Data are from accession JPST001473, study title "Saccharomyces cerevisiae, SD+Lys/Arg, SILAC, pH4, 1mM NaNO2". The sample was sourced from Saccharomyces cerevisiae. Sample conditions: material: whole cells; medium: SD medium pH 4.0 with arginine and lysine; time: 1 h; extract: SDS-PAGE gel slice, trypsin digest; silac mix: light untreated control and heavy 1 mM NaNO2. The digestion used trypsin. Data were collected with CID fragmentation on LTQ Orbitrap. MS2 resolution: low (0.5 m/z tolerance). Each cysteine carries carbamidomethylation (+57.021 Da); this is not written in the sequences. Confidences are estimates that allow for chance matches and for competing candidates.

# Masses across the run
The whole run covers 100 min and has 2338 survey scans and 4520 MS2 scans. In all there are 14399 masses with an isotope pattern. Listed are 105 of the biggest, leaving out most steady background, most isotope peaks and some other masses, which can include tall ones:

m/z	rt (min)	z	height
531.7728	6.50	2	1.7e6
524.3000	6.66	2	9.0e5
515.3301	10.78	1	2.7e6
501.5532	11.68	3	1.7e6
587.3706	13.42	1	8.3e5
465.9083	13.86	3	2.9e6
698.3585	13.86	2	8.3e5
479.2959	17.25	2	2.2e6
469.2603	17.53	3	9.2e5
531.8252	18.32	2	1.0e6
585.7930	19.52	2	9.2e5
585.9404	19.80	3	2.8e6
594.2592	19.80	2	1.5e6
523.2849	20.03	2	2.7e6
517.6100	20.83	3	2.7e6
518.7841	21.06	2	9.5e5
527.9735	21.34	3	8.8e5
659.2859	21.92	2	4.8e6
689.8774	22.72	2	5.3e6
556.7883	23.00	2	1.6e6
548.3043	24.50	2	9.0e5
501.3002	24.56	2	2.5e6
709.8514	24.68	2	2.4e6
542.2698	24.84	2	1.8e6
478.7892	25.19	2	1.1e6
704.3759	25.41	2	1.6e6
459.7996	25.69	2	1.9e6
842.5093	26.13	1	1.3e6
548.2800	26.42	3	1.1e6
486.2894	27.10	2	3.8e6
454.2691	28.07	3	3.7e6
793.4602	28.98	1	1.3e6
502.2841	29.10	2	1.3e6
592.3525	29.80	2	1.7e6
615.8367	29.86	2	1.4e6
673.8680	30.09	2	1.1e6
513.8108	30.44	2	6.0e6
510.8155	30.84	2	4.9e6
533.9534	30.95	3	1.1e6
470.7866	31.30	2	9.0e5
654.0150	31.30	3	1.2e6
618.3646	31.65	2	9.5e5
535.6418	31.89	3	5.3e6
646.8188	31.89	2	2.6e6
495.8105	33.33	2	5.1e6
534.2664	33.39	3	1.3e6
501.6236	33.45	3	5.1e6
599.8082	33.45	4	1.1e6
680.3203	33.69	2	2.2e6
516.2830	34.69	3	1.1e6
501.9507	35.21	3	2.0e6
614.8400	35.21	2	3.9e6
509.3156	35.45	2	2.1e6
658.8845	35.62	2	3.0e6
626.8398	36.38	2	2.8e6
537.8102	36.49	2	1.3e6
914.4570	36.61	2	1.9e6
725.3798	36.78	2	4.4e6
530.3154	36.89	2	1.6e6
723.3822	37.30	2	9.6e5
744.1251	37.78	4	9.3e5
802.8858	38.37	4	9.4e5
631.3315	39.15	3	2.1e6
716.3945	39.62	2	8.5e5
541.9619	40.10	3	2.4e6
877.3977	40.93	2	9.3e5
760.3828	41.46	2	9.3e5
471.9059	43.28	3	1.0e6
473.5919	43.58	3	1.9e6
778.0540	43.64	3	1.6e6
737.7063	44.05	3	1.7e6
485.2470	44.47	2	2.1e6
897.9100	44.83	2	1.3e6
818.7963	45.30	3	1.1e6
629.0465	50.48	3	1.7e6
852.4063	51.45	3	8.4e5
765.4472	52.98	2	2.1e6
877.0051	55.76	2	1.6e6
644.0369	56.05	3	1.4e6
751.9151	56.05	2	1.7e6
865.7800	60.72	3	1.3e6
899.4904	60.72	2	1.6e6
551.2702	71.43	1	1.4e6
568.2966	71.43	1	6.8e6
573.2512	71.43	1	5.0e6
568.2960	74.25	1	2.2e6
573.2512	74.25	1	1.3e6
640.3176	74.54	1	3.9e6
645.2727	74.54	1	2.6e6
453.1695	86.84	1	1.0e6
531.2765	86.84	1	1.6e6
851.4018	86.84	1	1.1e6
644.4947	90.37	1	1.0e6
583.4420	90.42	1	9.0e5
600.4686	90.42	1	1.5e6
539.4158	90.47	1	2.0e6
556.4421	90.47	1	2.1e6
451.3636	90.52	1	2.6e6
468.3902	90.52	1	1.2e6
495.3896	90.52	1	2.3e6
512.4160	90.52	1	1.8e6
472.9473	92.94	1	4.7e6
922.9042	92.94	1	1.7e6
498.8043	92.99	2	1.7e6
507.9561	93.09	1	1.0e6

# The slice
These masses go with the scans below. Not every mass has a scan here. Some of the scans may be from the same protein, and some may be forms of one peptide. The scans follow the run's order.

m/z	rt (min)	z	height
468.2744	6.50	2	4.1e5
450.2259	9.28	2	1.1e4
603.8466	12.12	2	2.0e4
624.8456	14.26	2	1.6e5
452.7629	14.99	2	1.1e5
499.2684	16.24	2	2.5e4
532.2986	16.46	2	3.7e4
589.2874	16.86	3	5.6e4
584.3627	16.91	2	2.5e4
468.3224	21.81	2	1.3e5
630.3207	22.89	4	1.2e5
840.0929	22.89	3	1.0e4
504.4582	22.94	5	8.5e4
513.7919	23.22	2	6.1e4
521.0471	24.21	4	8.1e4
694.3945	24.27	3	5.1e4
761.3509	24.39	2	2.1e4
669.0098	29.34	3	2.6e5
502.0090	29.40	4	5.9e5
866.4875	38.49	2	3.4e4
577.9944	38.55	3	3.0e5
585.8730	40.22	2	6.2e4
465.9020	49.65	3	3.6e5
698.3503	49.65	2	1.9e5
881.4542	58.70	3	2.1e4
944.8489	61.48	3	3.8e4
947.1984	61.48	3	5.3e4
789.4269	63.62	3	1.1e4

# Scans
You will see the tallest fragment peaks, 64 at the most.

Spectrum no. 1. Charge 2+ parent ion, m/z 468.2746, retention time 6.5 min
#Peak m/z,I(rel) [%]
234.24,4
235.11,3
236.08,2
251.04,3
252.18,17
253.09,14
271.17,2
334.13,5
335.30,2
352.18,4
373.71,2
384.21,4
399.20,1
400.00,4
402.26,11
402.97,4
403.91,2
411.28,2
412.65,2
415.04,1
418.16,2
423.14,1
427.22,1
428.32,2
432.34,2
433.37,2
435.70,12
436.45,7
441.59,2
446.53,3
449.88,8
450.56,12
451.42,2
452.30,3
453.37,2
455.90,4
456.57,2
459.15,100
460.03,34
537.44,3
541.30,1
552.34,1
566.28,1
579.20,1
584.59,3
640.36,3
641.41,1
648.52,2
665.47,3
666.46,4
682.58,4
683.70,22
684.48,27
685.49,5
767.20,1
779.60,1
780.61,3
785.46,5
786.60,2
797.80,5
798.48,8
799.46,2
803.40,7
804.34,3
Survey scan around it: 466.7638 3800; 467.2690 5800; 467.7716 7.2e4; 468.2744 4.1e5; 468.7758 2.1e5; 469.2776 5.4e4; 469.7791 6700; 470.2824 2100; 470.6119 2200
Best match: HDVK(+4)AETK(+4)
Certainty: 99%
Alternative assignments: none
Fragment assignments:
- 252.18: y2
- 452.30: y4
- 798.48: y7
- 253.09: b2
- 352.18: b3
- 684.48: b6
- 785.46: b7
- 234.24: y2-18
- 665.47: y6-18
- 334.13: b3-18
- 459.15: prec-18^2+
- 685.49: b6 isotope
- 786.60: b7 isotope
- 799.46: y7 isotope

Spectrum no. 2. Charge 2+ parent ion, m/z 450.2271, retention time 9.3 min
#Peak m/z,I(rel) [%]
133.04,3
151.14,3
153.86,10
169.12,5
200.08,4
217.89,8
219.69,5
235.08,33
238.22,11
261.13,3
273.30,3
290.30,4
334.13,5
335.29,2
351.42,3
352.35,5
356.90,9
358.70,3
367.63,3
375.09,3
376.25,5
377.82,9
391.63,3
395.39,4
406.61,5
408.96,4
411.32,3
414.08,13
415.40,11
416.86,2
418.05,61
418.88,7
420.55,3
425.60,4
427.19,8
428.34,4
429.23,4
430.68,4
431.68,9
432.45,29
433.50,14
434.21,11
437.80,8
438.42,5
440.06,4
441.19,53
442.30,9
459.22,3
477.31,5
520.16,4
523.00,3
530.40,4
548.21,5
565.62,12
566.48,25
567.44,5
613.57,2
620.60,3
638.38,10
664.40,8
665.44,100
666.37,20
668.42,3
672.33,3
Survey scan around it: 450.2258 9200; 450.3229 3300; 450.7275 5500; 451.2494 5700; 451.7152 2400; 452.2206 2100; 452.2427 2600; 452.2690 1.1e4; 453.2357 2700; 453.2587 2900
Best match: SM(ox)VDVNSK(+4)
Certainty: 99%
Alternative assignments: none
Fragment assignments:
- 151.14: y1
- 238.22: y2
- 352.35: y3
- 566.48: y5
- 665.44: y6
- 235.08: b2
- 334.13: b3
- 441.19: prec-18^2+
- 567.44: y5 isotope
- 666.37: y6 isotope

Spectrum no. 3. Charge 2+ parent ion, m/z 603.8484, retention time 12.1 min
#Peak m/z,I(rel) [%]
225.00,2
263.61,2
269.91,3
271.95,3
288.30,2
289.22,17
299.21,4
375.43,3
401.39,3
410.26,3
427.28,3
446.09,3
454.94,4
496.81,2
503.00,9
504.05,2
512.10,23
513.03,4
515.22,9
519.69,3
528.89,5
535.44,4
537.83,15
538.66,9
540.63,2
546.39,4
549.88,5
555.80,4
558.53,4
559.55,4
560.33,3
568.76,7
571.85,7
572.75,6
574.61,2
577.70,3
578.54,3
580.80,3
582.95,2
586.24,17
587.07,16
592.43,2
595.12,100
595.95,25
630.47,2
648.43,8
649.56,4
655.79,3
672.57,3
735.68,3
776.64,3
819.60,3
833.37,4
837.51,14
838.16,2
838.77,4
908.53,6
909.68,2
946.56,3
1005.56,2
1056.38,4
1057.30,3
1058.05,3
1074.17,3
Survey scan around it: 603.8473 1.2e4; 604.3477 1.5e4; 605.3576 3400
Best match: ALNAGK(+4)ICSHK(+4)
Certainty: 99%
Alternative assignments: none
Fragment assignments:
- 288.30: y2
- 648.43: y5
- 837.51: y7
- 908.53: y8
- 512.10: y9^2+
- 299.21: b3
- 427.28: b5
- 672.57: b7
- 1005.56: y9-17
- 503.00: y9-18^2+
- 595.12: prec-18^2+
- 649.56: y5 isotope
- 909.68: y8 isotope

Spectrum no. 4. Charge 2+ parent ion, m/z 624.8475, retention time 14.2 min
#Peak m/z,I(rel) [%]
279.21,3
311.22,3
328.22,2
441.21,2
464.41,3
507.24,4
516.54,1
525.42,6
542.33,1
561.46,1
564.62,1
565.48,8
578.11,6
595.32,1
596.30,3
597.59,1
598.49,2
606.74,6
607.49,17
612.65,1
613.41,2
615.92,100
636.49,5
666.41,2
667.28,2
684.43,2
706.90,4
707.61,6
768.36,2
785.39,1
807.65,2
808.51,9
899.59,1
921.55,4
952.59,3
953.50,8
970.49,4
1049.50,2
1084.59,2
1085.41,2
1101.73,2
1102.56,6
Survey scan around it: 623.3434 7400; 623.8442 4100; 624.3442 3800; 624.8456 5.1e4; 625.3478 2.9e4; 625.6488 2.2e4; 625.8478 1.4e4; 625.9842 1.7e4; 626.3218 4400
Best match: QAQLTAATNAK(+4)Q
Certainty: 99%
Alternative assignments: none
Fragment assignments:
- 279.21: y2
- 464.41: y4
- 565.48: y5
- 636.49: y6
- 707.61: y7
- 808.51: y8
- 921.55: y9
- 1049.50: y10
- 613.41: b6
- 684.43: b7
- 970.49: b10
- 311.22: b3-17
- 596.30: b6-17
- 667.28: b7-17
- 952.59: b10-18
- 953.50: b10-17
- 1084.59: b11-18
- 615.92: prec-18^2+
- 1085.41: b11-18 isotope

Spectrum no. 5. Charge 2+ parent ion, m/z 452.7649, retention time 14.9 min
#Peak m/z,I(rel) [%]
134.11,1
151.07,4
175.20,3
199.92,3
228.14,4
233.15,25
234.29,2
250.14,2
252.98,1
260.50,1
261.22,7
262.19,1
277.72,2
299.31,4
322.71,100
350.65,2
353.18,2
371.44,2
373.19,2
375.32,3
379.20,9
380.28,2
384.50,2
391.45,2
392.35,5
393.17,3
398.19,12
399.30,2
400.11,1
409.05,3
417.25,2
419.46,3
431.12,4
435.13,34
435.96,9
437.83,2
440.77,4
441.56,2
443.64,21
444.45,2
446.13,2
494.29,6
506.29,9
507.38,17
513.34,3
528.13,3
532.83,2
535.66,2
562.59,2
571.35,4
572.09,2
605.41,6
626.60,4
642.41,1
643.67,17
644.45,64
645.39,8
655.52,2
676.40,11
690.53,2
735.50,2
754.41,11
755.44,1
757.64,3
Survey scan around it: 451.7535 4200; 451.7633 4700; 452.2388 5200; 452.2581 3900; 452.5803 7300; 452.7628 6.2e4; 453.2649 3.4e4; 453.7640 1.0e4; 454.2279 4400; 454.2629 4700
Best match: FIHDAAVK(+4)
Certainty: 99%
Alternative assignments: none
Fragment assignments:
- 151.07: y1
- 392.35: y4
- 507.38: y5
- 644.45: y6
- 322.71: y6^2+
- 757.64: y7
- 379.20: y7^2+
- 261.22: b2
- 398.19: b3
- 513.34: b4
- 655.52: b6
- 754.41: b7
- 375.32: y4-17
- 233.15: a2 or y2-17
- 443.64: prec-18^2+
- 399.30: b3 isotope
- 645.39: y6 isotope
- 755.44: b7 isotope

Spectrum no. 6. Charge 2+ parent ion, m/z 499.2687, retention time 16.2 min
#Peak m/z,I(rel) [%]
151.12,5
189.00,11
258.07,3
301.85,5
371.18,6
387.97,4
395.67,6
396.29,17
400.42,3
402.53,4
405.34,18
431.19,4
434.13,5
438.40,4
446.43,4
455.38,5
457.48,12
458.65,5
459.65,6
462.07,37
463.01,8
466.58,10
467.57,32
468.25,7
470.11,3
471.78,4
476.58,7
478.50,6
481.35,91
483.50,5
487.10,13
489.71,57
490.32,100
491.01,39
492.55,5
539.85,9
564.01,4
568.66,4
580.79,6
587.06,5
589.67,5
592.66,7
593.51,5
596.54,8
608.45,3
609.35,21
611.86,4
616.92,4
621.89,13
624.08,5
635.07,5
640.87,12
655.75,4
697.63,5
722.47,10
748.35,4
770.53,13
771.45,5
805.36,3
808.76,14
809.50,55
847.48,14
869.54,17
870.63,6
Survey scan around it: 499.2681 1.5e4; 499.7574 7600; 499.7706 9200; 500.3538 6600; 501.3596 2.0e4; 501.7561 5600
Best match: STSIQCAVK(+4)
Certainty: 99%
Alternative assignments: none
Fragment assignments:
- 151.12: y1
- 481.35: y4
- 609.35: y5
- 722.47: y6
- 809.50: y7
- 405.34: y7^2+
- 189.00: b2
- 748.35: b7
- 847.48: b8
- 396.29: y7-18^2+
- 258.07: b3-18
- 371.18: b4-18
- 490.32: prec-18^2+

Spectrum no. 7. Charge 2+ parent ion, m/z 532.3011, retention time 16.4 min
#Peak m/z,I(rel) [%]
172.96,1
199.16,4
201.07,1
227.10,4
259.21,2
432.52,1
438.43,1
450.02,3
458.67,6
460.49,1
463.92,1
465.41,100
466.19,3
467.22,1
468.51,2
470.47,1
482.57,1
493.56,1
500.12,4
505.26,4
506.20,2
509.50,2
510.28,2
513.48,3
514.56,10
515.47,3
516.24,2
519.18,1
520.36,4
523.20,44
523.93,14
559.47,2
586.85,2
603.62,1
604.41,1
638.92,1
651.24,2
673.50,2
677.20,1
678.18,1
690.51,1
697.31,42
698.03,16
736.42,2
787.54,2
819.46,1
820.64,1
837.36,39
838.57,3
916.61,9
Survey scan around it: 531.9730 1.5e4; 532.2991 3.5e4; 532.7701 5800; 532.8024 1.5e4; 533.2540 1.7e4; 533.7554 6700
Best match: LITK(+4)VNNEE
Certainty: 99%
Alternative assignments: none
Fragment assignments:
- 505.26: y4
- 837.36: y7
- 227.10: b2
- 559.47: b5
- 673.50: b6
- 916.61: b8
- 199.16: a2
- 523.20: prec-18^2+
- 506.20: y4 isotope

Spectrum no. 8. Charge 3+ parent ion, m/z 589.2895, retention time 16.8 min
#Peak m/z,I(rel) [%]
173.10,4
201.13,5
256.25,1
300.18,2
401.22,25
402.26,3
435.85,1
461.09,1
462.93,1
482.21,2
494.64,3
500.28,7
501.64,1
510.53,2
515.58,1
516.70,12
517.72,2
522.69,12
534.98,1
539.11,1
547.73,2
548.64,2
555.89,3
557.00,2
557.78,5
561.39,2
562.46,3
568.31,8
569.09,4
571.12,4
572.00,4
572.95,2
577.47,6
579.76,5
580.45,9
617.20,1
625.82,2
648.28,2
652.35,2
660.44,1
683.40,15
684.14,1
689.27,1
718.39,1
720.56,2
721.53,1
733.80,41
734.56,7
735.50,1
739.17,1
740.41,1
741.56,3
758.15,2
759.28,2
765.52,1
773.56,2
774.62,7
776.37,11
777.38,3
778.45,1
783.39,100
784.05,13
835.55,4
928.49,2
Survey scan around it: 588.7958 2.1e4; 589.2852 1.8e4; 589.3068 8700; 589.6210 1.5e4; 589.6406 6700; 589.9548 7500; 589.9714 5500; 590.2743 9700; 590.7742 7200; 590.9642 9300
Best match: SIVTN(deam)GSNTVSGANCRK
Certainty: 90%
Alternative assignments: none
Fragment assignments:
- 577.47: y4
- 683.40: y13^2+
- 733.80: y14^2+
- 783.39: y15^2+
- 201.13: b2
- 300.18: b3
- 401.22: b4
- 516.70: b5 or y15-18^3+
- 522.69: b11-18^2+ or y15^3+
- 402.26: b4 isotope

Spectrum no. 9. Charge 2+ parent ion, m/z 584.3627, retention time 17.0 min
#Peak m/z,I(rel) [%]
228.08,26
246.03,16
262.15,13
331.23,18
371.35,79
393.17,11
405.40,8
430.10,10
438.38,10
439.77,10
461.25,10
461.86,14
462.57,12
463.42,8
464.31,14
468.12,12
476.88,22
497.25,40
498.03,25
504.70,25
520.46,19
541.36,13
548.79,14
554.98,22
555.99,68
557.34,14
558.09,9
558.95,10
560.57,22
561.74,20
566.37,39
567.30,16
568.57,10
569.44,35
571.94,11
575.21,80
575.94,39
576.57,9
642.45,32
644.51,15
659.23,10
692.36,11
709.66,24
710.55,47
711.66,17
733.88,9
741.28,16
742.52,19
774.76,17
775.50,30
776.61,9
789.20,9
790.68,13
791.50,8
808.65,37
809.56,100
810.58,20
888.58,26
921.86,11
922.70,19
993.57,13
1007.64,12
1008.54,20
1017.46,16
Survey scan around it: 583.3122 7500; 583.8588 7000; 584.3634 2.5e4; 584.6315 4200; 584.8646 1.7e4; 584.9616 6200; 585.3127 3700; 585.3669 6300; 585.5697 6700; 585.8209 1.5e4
Best match: SSAIVNK(+4)AIEK(+4)
Certainty: 99%
Alternative assignments: none
Fragment assignments:
- 393.17: y3
- 464.31: y4
- 710.55: y6
- 809.56: y7
- 405.40: y7^2+
- 922.70: y8
- 461.86: y8^2+
- 993.57: y9
- 497.25: y9^2+
- 246.03: b3
- 775.50: b8
- 888.58: b9
- 1017.46: b10
- 228.08: b3-18
- 331.23: a4
- 575.21: prec-18^2+
- 711.66: y6 isotope
- 776.61: b8 isotope
- 810.58: y7 isotope

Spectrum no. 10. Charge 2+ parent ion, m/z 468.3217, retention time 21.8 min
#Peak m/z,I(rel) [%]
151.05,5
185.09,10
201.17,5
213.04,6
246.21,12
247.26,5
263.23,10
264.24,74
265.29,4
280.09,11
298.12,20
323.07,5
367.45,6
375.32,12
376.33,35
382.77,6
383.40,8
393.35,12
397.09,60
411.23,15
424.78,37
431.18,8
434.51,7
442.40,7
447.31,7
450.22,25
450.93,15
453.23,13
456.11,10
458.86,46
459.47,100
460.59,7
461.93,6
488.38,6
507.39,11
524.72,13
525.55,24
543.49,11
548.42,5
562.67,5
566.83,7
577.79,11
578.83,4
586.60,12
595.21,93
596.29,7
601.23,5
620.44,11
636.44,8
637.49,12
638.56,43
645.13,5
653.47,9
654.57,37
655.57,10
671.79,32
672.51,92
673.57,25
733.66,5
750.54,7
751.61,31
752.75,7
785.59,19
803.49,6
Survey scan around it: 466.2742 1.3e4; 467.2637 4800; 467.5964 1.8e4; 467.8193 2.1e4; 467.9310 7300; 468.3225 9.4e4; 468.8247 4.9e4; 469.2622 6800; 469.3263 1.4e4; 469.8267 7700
Best match: SPIIK(+4)ELK(+4)
Certainty: 99%
Alternative assignments: none
Fragment assignments:
- 264.24: y2
- 393.35: y3
- 525.55: y4
- 638.56: y5
- 751.61: y6
- 424.78: y7^2+
- 185.09: b2
- 298.12: b3
- 411.23: b4
- 543.49: b5
- 672.51: b6
- 785.59: b7
- 246.21: y2-18
- 375.32: y3-18
- 733.66: y6-18
- 263.23: y4^2+ or b5-18^2+
- 376.33: y6^2+ or y3-17
- 459.47: prec-18^2+
- 673.57: b6 isotope
- 752.75: y6 isotope

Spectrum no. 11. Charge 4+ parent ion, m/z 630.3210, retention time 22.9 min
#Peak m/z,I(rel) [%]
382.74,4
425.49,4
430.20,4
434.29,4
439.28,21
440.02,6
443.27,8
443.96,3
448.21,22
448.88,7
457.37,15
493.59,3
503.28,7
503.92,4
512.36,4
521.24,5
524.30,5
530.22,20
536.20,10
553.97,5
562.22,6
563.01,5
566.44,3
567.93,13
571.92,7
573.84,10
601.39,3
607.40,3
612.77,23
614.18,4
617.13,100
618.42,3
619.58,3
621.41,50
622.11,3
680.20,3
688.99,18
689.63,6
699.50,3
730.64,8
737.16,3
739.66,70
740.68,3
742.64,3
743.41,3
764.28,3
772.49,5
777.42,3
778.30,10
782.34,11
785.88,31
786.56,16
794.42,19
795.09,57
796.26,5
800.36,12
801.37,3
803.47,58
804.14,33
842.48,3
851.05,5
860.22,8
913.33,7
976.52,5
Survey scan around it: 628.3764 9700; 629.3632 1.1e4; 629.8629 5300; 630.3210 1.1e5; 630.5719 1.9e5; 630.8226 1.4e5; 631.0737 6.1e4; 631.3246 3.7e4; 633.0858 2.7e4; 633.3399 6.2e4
Best match: SVNHSSSTLQTDDISVDKTVEKK
Certainty: 95%
Alternative assignments: none
Fragment assignments:
- 503.28: y4
- 688.99: y12^2+
- 739.66: y13^2+
- 803.47: y14^2+
- 536.20: y14^3+
- 860.22: y15^2+
- 800.36: b8
- 913.33: b9
- 457.37: b9^2+
- 794.42: y14-18^2+
- 782.34: b8-18
- 573.84: y10^2+ or y15^3+
- 801.37: b8 isotope

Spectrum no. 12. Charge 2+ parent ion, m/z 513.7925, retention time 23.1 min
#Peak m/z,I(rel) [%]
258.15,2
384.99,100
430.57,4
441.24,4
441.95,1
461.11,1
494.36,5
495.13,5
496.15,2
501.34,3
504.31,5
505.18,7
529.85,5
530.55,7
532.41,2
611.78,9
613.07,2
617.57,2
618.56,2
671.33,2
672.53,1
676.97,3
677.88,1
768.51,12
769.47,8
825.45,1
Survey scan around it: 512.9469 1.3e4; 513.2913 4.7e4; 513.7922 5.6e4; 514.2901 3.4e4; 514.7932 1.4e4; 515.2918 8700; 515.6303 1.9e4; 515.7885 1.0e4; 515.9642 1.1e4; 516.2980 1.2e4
Best match: SGLPPSQLAR isolated at M+1
Certainty: 75%
Alternative assignments: none
Fragment assignments:
- 768.51: y7
- 384.99: y7^2+
- 441.24: y8^2+
- 258.15: b3
- 504.31: prec-18^2+

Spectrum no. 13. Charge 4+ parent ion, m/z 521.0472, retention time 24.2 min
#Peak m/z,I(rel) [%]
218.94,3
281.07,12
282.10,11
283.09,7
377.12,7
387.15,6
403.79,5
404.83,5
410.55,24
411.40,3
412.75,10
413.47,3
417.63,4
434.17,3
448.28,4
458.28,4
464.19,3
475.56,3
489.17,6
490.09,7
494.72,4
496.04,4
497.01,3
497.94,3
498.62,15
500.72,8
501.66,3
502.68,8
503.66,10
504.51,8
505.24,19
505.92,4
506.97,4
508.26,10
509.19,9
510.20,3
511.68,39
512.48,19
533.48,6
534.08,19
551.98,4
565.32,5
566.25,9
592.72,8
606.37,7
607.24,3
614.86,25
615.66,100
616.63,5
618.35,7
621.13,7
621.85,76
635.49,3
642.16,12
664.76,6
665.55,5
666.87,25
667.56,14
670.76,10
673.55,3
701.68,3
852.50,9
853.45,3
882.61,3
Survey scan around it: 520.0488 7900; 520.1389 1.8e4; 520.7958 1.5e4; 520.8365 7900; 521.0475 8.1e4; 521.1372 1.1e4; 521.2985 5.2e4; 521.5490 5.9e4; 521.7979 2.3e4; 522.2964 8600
Best match: AM(ox)SVK(+4)ESVYAQSITSK(+4)PVK(+4)
Certainty: 99%
Alternative assignments: none
Fragment assignments:
- 566.25: y5
- 667.56: y6
- 498.62: y9^2+
- 534.08: y10^2+
- 615.66: y11^2+
- 621.85: y17^3+
- 670.76: y18^3+
- 852.50: b8
- 508.26: b9^2+
- 853.45: b8 isotope

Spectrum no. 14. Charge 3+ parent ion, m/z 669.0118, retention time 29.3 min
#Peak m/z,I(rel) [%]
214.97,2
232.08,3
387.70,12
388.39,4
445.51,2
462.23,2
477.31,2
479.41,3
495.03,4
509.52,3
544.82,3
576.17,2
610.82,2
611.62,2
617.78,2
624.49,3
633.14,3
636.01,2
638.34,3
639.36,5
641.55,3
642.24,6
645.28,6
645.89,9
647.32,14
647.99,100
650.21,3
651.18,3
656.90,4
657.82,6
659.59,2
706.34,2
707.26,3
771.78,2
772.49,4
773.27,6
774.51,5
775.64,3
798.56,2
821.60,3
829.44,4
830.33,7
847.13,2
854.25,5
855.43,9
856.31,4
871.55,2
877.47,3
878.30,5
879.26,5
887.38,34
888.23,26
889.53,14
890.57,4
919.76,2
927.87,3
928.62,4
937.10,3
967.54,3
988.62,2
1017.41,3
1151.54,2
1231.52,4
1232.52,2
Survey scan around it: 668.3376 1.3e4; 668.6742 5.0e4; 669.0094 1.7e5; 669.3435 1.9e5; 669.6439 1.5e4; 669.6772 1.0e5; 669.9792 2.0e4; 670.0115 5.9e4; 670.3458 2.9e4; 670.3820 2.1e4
Best match: ACDDK(+4)IM(ox)YVDYK(+4)NITK(+4)
Certainty: 99%
Alternative assignments: none
Fragment assignments:
- 479.41: y4
- 611.62: y5
- 387.70: y6^2+
- 889.53: y7
- 988.62: y8
- 495.03: y8^2+
- 1151.54: y9
- 772.49: y12^2+
- 887.38: y14^2+
- 967.54: y15^2+
- 232.08: b2
- 707.26: b6
- 854.25: b7
- 1017.41: b8
- 1231.52: b10
- 877.47: b14^2+
- 890.57: y7 isotope
- 1232.52: b10 isotope

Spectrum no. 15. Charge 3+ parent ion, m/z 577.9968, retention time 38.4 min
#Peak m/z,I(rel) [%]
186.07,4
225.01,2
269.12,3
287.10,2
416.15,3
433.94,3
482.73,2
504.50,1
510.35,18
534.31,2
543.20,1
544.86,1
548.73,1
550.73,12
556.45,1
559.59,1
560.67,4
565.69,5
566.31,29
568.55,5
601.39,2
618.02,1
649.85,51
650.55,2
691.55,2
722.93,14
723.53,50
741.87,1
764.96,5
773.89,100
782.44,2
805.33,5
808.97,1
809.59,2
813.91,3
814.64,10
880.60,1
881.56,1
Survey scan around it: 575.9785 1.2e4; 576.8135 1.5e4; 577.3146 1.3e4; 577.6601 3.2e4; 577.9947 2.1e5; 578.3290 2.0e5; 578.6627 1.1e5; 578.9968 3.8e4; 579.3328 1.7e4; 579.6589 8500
Best match: NATFPGVQM(ox)K(+4)FVLQK(+4)
Certainty: 90%
Alternative assignments: none
Fragment assignments:
- 601.39: y10^2+
- 649.85: y11^2+
- 723.53: y12^2+
- 773.89: y13^2+
- 186.07: b2
- 764.96: y13-18^2+
- 510.35: y13-18^3+
- 269.12: b3-18
- 416.15: b4-18

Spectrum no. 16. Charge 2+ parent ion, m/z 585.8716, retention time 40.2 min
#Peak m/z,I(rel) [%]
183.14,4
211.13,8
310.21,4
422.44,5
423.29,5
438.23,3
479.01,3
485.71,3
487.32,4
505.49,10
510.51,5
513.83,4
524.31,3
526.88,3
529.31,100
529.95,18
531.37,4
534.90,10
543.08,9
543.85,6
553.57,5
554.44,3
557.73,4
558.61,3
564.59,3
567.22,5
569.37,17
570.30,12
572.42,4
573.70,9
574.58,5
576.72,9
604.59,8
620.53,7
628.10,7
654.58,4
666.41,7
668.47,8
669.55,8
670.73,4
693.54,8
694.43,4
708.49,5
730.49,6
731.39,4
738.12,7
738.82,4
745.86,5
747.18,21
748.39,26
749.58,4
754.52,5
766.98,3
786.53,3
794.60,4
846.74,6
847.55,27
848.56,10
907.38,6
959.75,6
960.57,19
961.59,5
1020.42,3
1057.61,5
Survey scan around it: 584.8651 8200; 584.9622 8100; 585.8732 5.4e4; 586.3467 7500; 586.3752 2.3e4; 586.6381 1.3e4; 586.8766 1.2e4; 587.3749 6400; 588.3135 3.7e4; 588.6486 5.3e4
Best match: IPIVQDQLIK(+4)
Certainty: 99%
Alternative assignments: none
Fragment assignments:
- 505.49: y4
- 620.53: y5
- 748.39: y6
- 847.55: y7
- 960.57: y8
- 1057.61: y9
- 529.31: y9^2+
- 211.13: b2
- 423.29: b4
- 666.41: b6
- 794.60: b7
- 487.32: y4-18
- 730.49: y6-18
- 183.14: a2
- 576.72: prec-18^2+
- 749.58: y6 isotope
- 848.56: y7 isotope
- 961.59: y8 isotope

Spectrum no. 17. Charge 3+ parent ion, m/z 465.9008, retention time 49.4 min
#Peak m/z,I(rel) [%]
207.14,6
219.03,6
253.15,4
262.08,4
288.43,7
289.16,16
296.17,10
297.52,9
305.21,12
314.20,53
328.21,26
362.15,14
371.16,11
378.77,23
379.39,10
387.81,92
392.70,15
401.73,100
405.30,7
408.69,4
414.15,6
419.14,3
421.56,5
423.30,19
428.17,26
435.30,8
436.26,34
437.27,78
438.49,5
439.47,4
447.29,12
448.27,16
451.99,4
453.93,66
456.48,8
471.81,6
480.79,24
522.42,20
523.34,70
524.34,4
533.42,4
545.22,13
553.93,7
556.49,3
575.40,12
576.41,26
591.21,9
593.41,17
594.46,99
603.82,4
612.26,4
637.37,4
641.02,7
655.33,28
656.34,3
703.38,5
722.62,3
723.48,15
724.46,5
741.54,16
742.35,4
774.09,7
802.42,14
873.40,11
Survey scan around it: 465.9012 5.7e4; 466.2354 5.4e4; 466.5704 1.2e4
Best match: NAESSIALSSNNGK(+4)
Certainty: 90%
Alternative assignments: none
Fragment assignments:
- 436.26: y4
- 523.34: y5
- 723.48: y7
- 362.15: y7^2+
- 873.40: b9
- 437.27: b9^2+
- 480.79: b10^2+
- 305.21: y3-17
- 655.33: b7-18
- 328.21: b7-18^2+
- 524.34: y5 isotope
- 724.46: y7 isotope

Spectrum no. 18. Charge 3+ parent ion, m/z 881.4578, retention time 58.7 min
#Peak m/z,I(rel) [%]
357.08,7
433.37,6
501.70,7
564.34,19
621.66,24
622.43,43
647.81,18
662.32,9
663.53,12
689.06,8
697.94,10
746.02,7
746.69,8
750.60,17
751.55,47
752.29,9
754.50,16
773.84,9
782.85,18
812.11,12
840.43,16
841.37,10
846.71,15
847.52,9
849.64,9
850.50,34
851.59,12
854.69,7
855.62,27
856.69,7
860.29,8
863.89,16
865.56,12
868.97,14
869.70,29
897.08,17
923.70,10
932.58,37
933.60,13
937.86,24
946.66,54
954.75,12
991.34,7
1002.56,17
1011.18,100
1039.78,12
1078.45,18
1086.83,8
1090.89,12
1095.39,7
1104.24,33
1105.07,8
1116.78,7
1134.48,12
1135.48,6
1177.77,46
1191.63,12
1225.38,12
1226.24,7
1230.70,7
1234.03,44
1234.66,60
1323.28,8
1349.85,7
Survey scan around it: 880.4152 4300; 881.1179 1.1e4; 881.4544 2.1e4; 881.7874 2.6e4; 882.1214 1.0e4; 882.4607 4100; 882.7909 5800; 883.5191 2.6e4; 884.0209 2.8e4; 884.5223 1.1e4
Best match: IFETFDTQNKGLLDSPTAVEIFR isolated at M+1
Certainty: 90%
Alternative assignments: none
Fragment assignments:
- 564.34: y4
- 663.53: y5
- 932.58: y8
- 1134.48: y10
- 773.84: y14^2+
- 751.55: y20^3+
- 697.94: b12^2+
- 754.50: b13^2+
- 812.11: b14^2+
- 855.62: b15^2+
- 954.75: b17^2+
- 1039.78: b19^2+
- 1104.24: b20^2+
- 1234.03: b22^2+
- 1230.70: y11-17
- 1078.45: b9-18
- 689.06: b12-18^2+
- 1002.56: y18^2+ or y9-17
- 933.60: y8 isotope
- 1135.48: y10 isotope

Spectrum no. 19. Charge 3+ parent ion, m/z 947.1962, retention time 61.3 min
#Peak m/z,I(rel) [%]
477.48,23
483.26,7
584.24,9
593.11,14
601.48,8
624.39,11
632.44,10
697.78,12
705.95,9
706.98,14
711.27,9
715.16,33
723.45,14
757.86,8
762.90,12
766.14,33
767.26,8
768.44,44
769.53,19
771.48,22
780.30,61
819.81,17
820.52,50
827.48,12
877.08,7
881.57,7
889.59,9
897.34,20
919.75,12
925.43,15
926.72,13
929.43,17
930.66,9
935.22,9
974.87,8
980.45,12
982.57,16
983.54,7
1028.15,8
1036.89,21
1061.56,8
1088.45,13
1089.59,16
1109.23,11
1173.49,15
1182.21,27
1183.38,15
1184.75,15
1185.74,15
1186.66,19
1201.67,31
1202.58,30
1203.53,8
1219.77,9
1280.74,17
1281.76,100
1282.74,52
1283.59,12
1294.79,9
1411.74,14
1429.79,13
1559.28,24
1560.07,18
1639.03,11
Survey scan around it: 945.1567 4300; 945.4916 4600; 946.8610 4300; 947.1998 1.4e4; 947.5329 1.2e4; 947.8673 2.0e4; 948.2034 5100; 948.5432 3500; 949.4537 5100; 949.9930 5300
Best match: LPEQQK(+4)VFNLPLFPTTTIGSFPQTK(+4)
Certainty: 99%
Alternative assignments: none
Fragment assignments:
- 477.48: y4
- 624.39: y5
- 768.44: y7
- 881.57: y8
- 982.57: y9
- 1184.75: y11
- 593.11: y11^2+
- 1281.76: y12
- 715.16: y13^2+
- 1639.03: y15
- 1186.66: y21^2+
- 827.48: b7
- 1201.67: b10
- 601.48: b10^2+
- 780.30: b13^2+
- 980.45: b17^2+
- 1036.89: b18^2+
- 1182.21: b21^2+
- 1294.79: b23^2+
- 632.44: y12-18^2+
- 1280.74: b11-18
- 1411.74: b12 or y13-17
- 769.53: y7 isotope
- 983.54: y9 isotope
- 1282.74: y12 isotope

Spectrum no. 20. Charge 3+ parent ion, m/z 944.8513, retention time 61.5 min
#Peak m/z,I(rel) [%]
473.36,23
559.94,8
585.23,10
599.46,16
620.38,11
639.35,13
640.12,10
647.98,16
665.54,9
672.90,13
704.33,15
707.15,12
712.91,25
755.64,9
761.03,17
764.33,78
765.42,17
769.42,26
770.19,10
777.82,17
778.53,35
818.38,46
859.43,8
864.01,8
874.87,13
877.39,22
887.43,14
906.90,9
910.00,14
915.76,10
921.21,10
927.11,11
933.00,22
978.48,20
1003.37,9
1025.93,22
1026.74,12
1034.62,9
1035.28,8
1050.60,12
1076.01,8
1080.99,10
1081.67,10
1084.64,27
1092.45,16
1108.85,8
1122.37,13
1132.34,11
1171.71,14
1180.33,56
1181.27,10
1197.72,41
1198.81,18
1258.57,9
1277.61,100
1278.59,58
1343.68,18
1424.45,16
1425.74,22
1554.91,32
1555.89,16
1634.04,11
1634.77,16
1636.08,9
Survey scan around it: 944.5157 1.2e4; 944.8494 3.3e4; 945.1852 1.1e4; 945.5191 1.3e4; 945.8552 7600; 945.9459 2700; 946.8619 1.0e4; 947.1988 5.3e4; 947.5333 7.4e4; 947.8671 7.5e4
Best match: LPEQQKVFNLPLFPTTTIGSFPQTK isolated at M+1
Certainty: 99%
Alternative assignments: none
Fragment assignments:
- 473.36: y4
- 620.38: y5
- 707.15: y6
- 764.33: y7
- 877.39: y8
- 978.48: y9
- 1277.61: y12
- 639.35: y12^2+
- 712.91: y13^2+
- 1634.77: y15
- 818.38: y15^2+
- 906.90: y24^3+
- 1084.64: b9
- 1197.72: b10
- 599.46: b10^2+
- 647.98: b11^2+
- 1554.91: b13
- 777.82: b13^2+
- 1034.62: b18^2+
- 1343.68: b24^2+
- 859.43: y8-18
- 874.87: y16^2+ or y23^3+
- 1180.33: b21^2+ or y11
- 765.42: y7 isotope
- 1198.81: b10 isotope
- 1278.59: y12 isotope
- 1555.89: b13 isotope

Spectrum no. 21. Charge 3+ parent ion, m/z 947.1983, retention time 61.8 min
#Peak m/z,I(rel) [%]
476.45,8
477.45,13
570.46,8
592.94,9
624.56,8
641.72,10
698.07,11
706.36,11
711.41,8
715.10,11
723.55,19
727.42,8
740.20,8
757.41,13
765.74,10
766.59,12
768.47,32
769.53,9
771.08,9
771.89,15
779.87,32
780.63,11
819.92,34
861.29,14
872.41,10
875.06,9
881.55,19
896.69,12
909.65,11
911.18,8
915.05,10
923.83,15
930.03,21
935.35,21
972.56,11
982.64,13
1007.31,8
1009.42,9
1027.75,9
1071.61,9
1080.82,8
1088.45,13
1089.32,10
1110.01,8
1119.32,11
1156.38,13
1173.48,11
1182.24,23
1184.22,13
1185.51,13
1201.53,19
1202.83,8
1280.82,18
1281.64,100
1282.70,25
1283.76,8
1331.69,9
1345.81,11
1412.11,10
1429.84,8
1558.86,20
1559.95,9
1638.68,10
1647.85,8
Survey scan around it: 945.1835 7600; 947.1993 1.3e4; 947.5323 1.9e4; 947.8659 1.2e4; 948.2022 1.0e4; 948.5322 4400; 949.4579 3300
The same precursor as scan 19. The peaks in common include that scan's y4, y5, y7, y8, y9, y12, y13^2+ and y15.
Best match: LPEQQK(+4)VFNLPLFPTTTIGSFPQTK(+4)
Certainty: 99%
Alternative assignments: none
Fragment assignments:
- 477.45: y4
- 624.56: y5
- 711.41: y6
- 768.47: y7
- 881.55: y8
- 982.64: y9
- 1281.64: y12
- 641.72: y12^2+
- 715.10: y13^2+
- 1638.68: y15
- 819.92: y15^2+
- 1007.31: y18^2+
- 909.65: y24^3+
- 1088.45: b9
- 1201.53: b10
- 1558.86: b13
- 779.87: b13^2+
- 1182.24: b21^2+
- 1071.61: b9-17
- 1027.75: b18-18^2+
- 769.53: y7 isotope
- 1089.32: b9 isotope
- 1282.70: y12 isotope
- 1559.95: b13 isotope

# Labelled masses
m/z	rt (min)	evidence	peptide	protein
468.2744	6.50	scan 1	HDVK(+4)AETK(+4)	PDC1 (or a close relative)
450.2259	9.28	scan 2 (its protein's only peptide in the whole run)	SM(ox)VDVNSK(+4)	EDE1 (rests on one peptide)
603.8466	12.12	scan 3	ALNAGK(+4)ICSHK(+4)	CDC19
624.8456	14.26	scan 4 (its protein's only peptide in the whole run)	QAQLTAATNAK(+4)Q	PDC5 (or a close relative) (rests on one peptide)
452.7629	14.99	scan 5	FIHDAAVK(+4)	MET6
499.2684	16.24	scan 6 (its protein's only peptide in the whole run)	STSIQCAVK(+4)	RRP5 (rests on one peptide)
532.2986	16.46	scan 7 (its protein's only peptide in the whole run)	LITK(+4)VNNEE	YML131W (rests on one peptide)
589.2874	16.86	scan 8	SIVTN(deam)GSNTVSGANCRK	PAN1
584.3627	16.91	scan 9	SSAIVNK(+4)AIEK(+4)	MET6
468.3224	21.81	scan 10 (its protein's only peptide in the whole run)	SPIIK(+4)ELK(+4)	HSC82 (or a close relative) (rests on one peptide)
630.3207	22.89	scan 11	SVNHSSSTLQTDDISVDKTVEKK	PAN1
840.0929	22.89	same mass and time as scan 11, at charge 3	SVNHSSSTLQTDDISVDKTVEKK	PAN1
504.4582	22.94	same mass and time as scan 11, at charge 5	SVNHSSSTLQTDDISVDKTVEKK	PAN1
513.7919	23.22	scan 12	SGLPPSQLAR isolated at M+1 (uncertain)	PAN1, if the peptide is right
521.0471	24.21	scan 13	AM(ox)SVK(+4)ESVYAQSITSK(+4)PVK(+4)	MET6
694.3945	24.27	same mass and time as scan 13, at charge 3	AM(ox)SVK(+4)ESVYAQSITSK(+4)PVK(+4)	MET6
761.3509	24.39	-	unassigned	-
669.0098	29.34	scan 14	ACDDK(+4)IM(ox)YVDYK(+4)NITK(+4)	CDC19
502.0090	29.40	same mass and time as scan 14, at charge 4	ACDDK(+4)IM(ox)YVDYK(+4)NITK(+4)	CDC19
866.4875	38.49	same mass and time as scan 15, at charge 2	NATFPGVQM(ox)K(+4)FVLQK(+4)	PDC1
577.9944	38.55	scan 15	NATFPGVQM(ox)K(+4)FVLQK(+4)	PDC1
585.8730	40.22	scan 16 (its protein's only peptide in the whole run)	IPIVQDQLIK(+4)	LHS1 (rests on one peptide)
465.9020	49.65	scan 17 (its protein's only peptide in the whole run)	NAESSIALSSNNGK(+4)	BNR1 (rests on one peptide)
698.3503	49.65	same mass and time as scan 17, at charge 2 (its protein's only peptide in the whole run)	NAESSIALSSNNGK(+4)	BNR1 (rests on one peptide)
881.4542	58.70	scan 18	IFETFDTQNKGLLDSPTAVEIFR isolated at M+1	PAN1
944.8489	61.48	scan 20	LPEQQKVFNLPLFPTTTIGSFPQTK isolated at M+1	MET6
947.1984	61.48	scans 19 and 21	LPEQQK(+4)VFNLPLFPTTTIGSFPQTK(+4)	MET6
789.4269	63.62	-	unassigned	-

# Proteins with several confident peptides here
- Scans 1 and 15: 2 peptides of Pyruvate decarboxylase isozyme 1 (PDC1, P06169). These scans cover residues 225-232 and 318-332 of its 563 residues. 1 of the peptides could also come from a close relative.
- Scans 3 and 14: 2 peptides of Pyruvate kinase 1 (CDC19, P00549). These scans cover residues 120-135 and 167-177 of its 500 residues.
- Scans 5, 9, 13, 19, 20 and 21: 4 peptides of 5-methyltetrahydropteroyltriglutamate--homocysteine methyltransferase (MET6, P05694). These scans cover residues 313-323, 399-406, 427-451 and 544-562 of its 767 residues.
- Scans 8, 11 and 18: 3 peptides of Actin cytoskeleton-regulatory complex protein PAN1 (PAN1, P32521). These scans cover residues 280-296, 607-629 and 753-775 of its 1480 residues. Scan 12 may belong here too.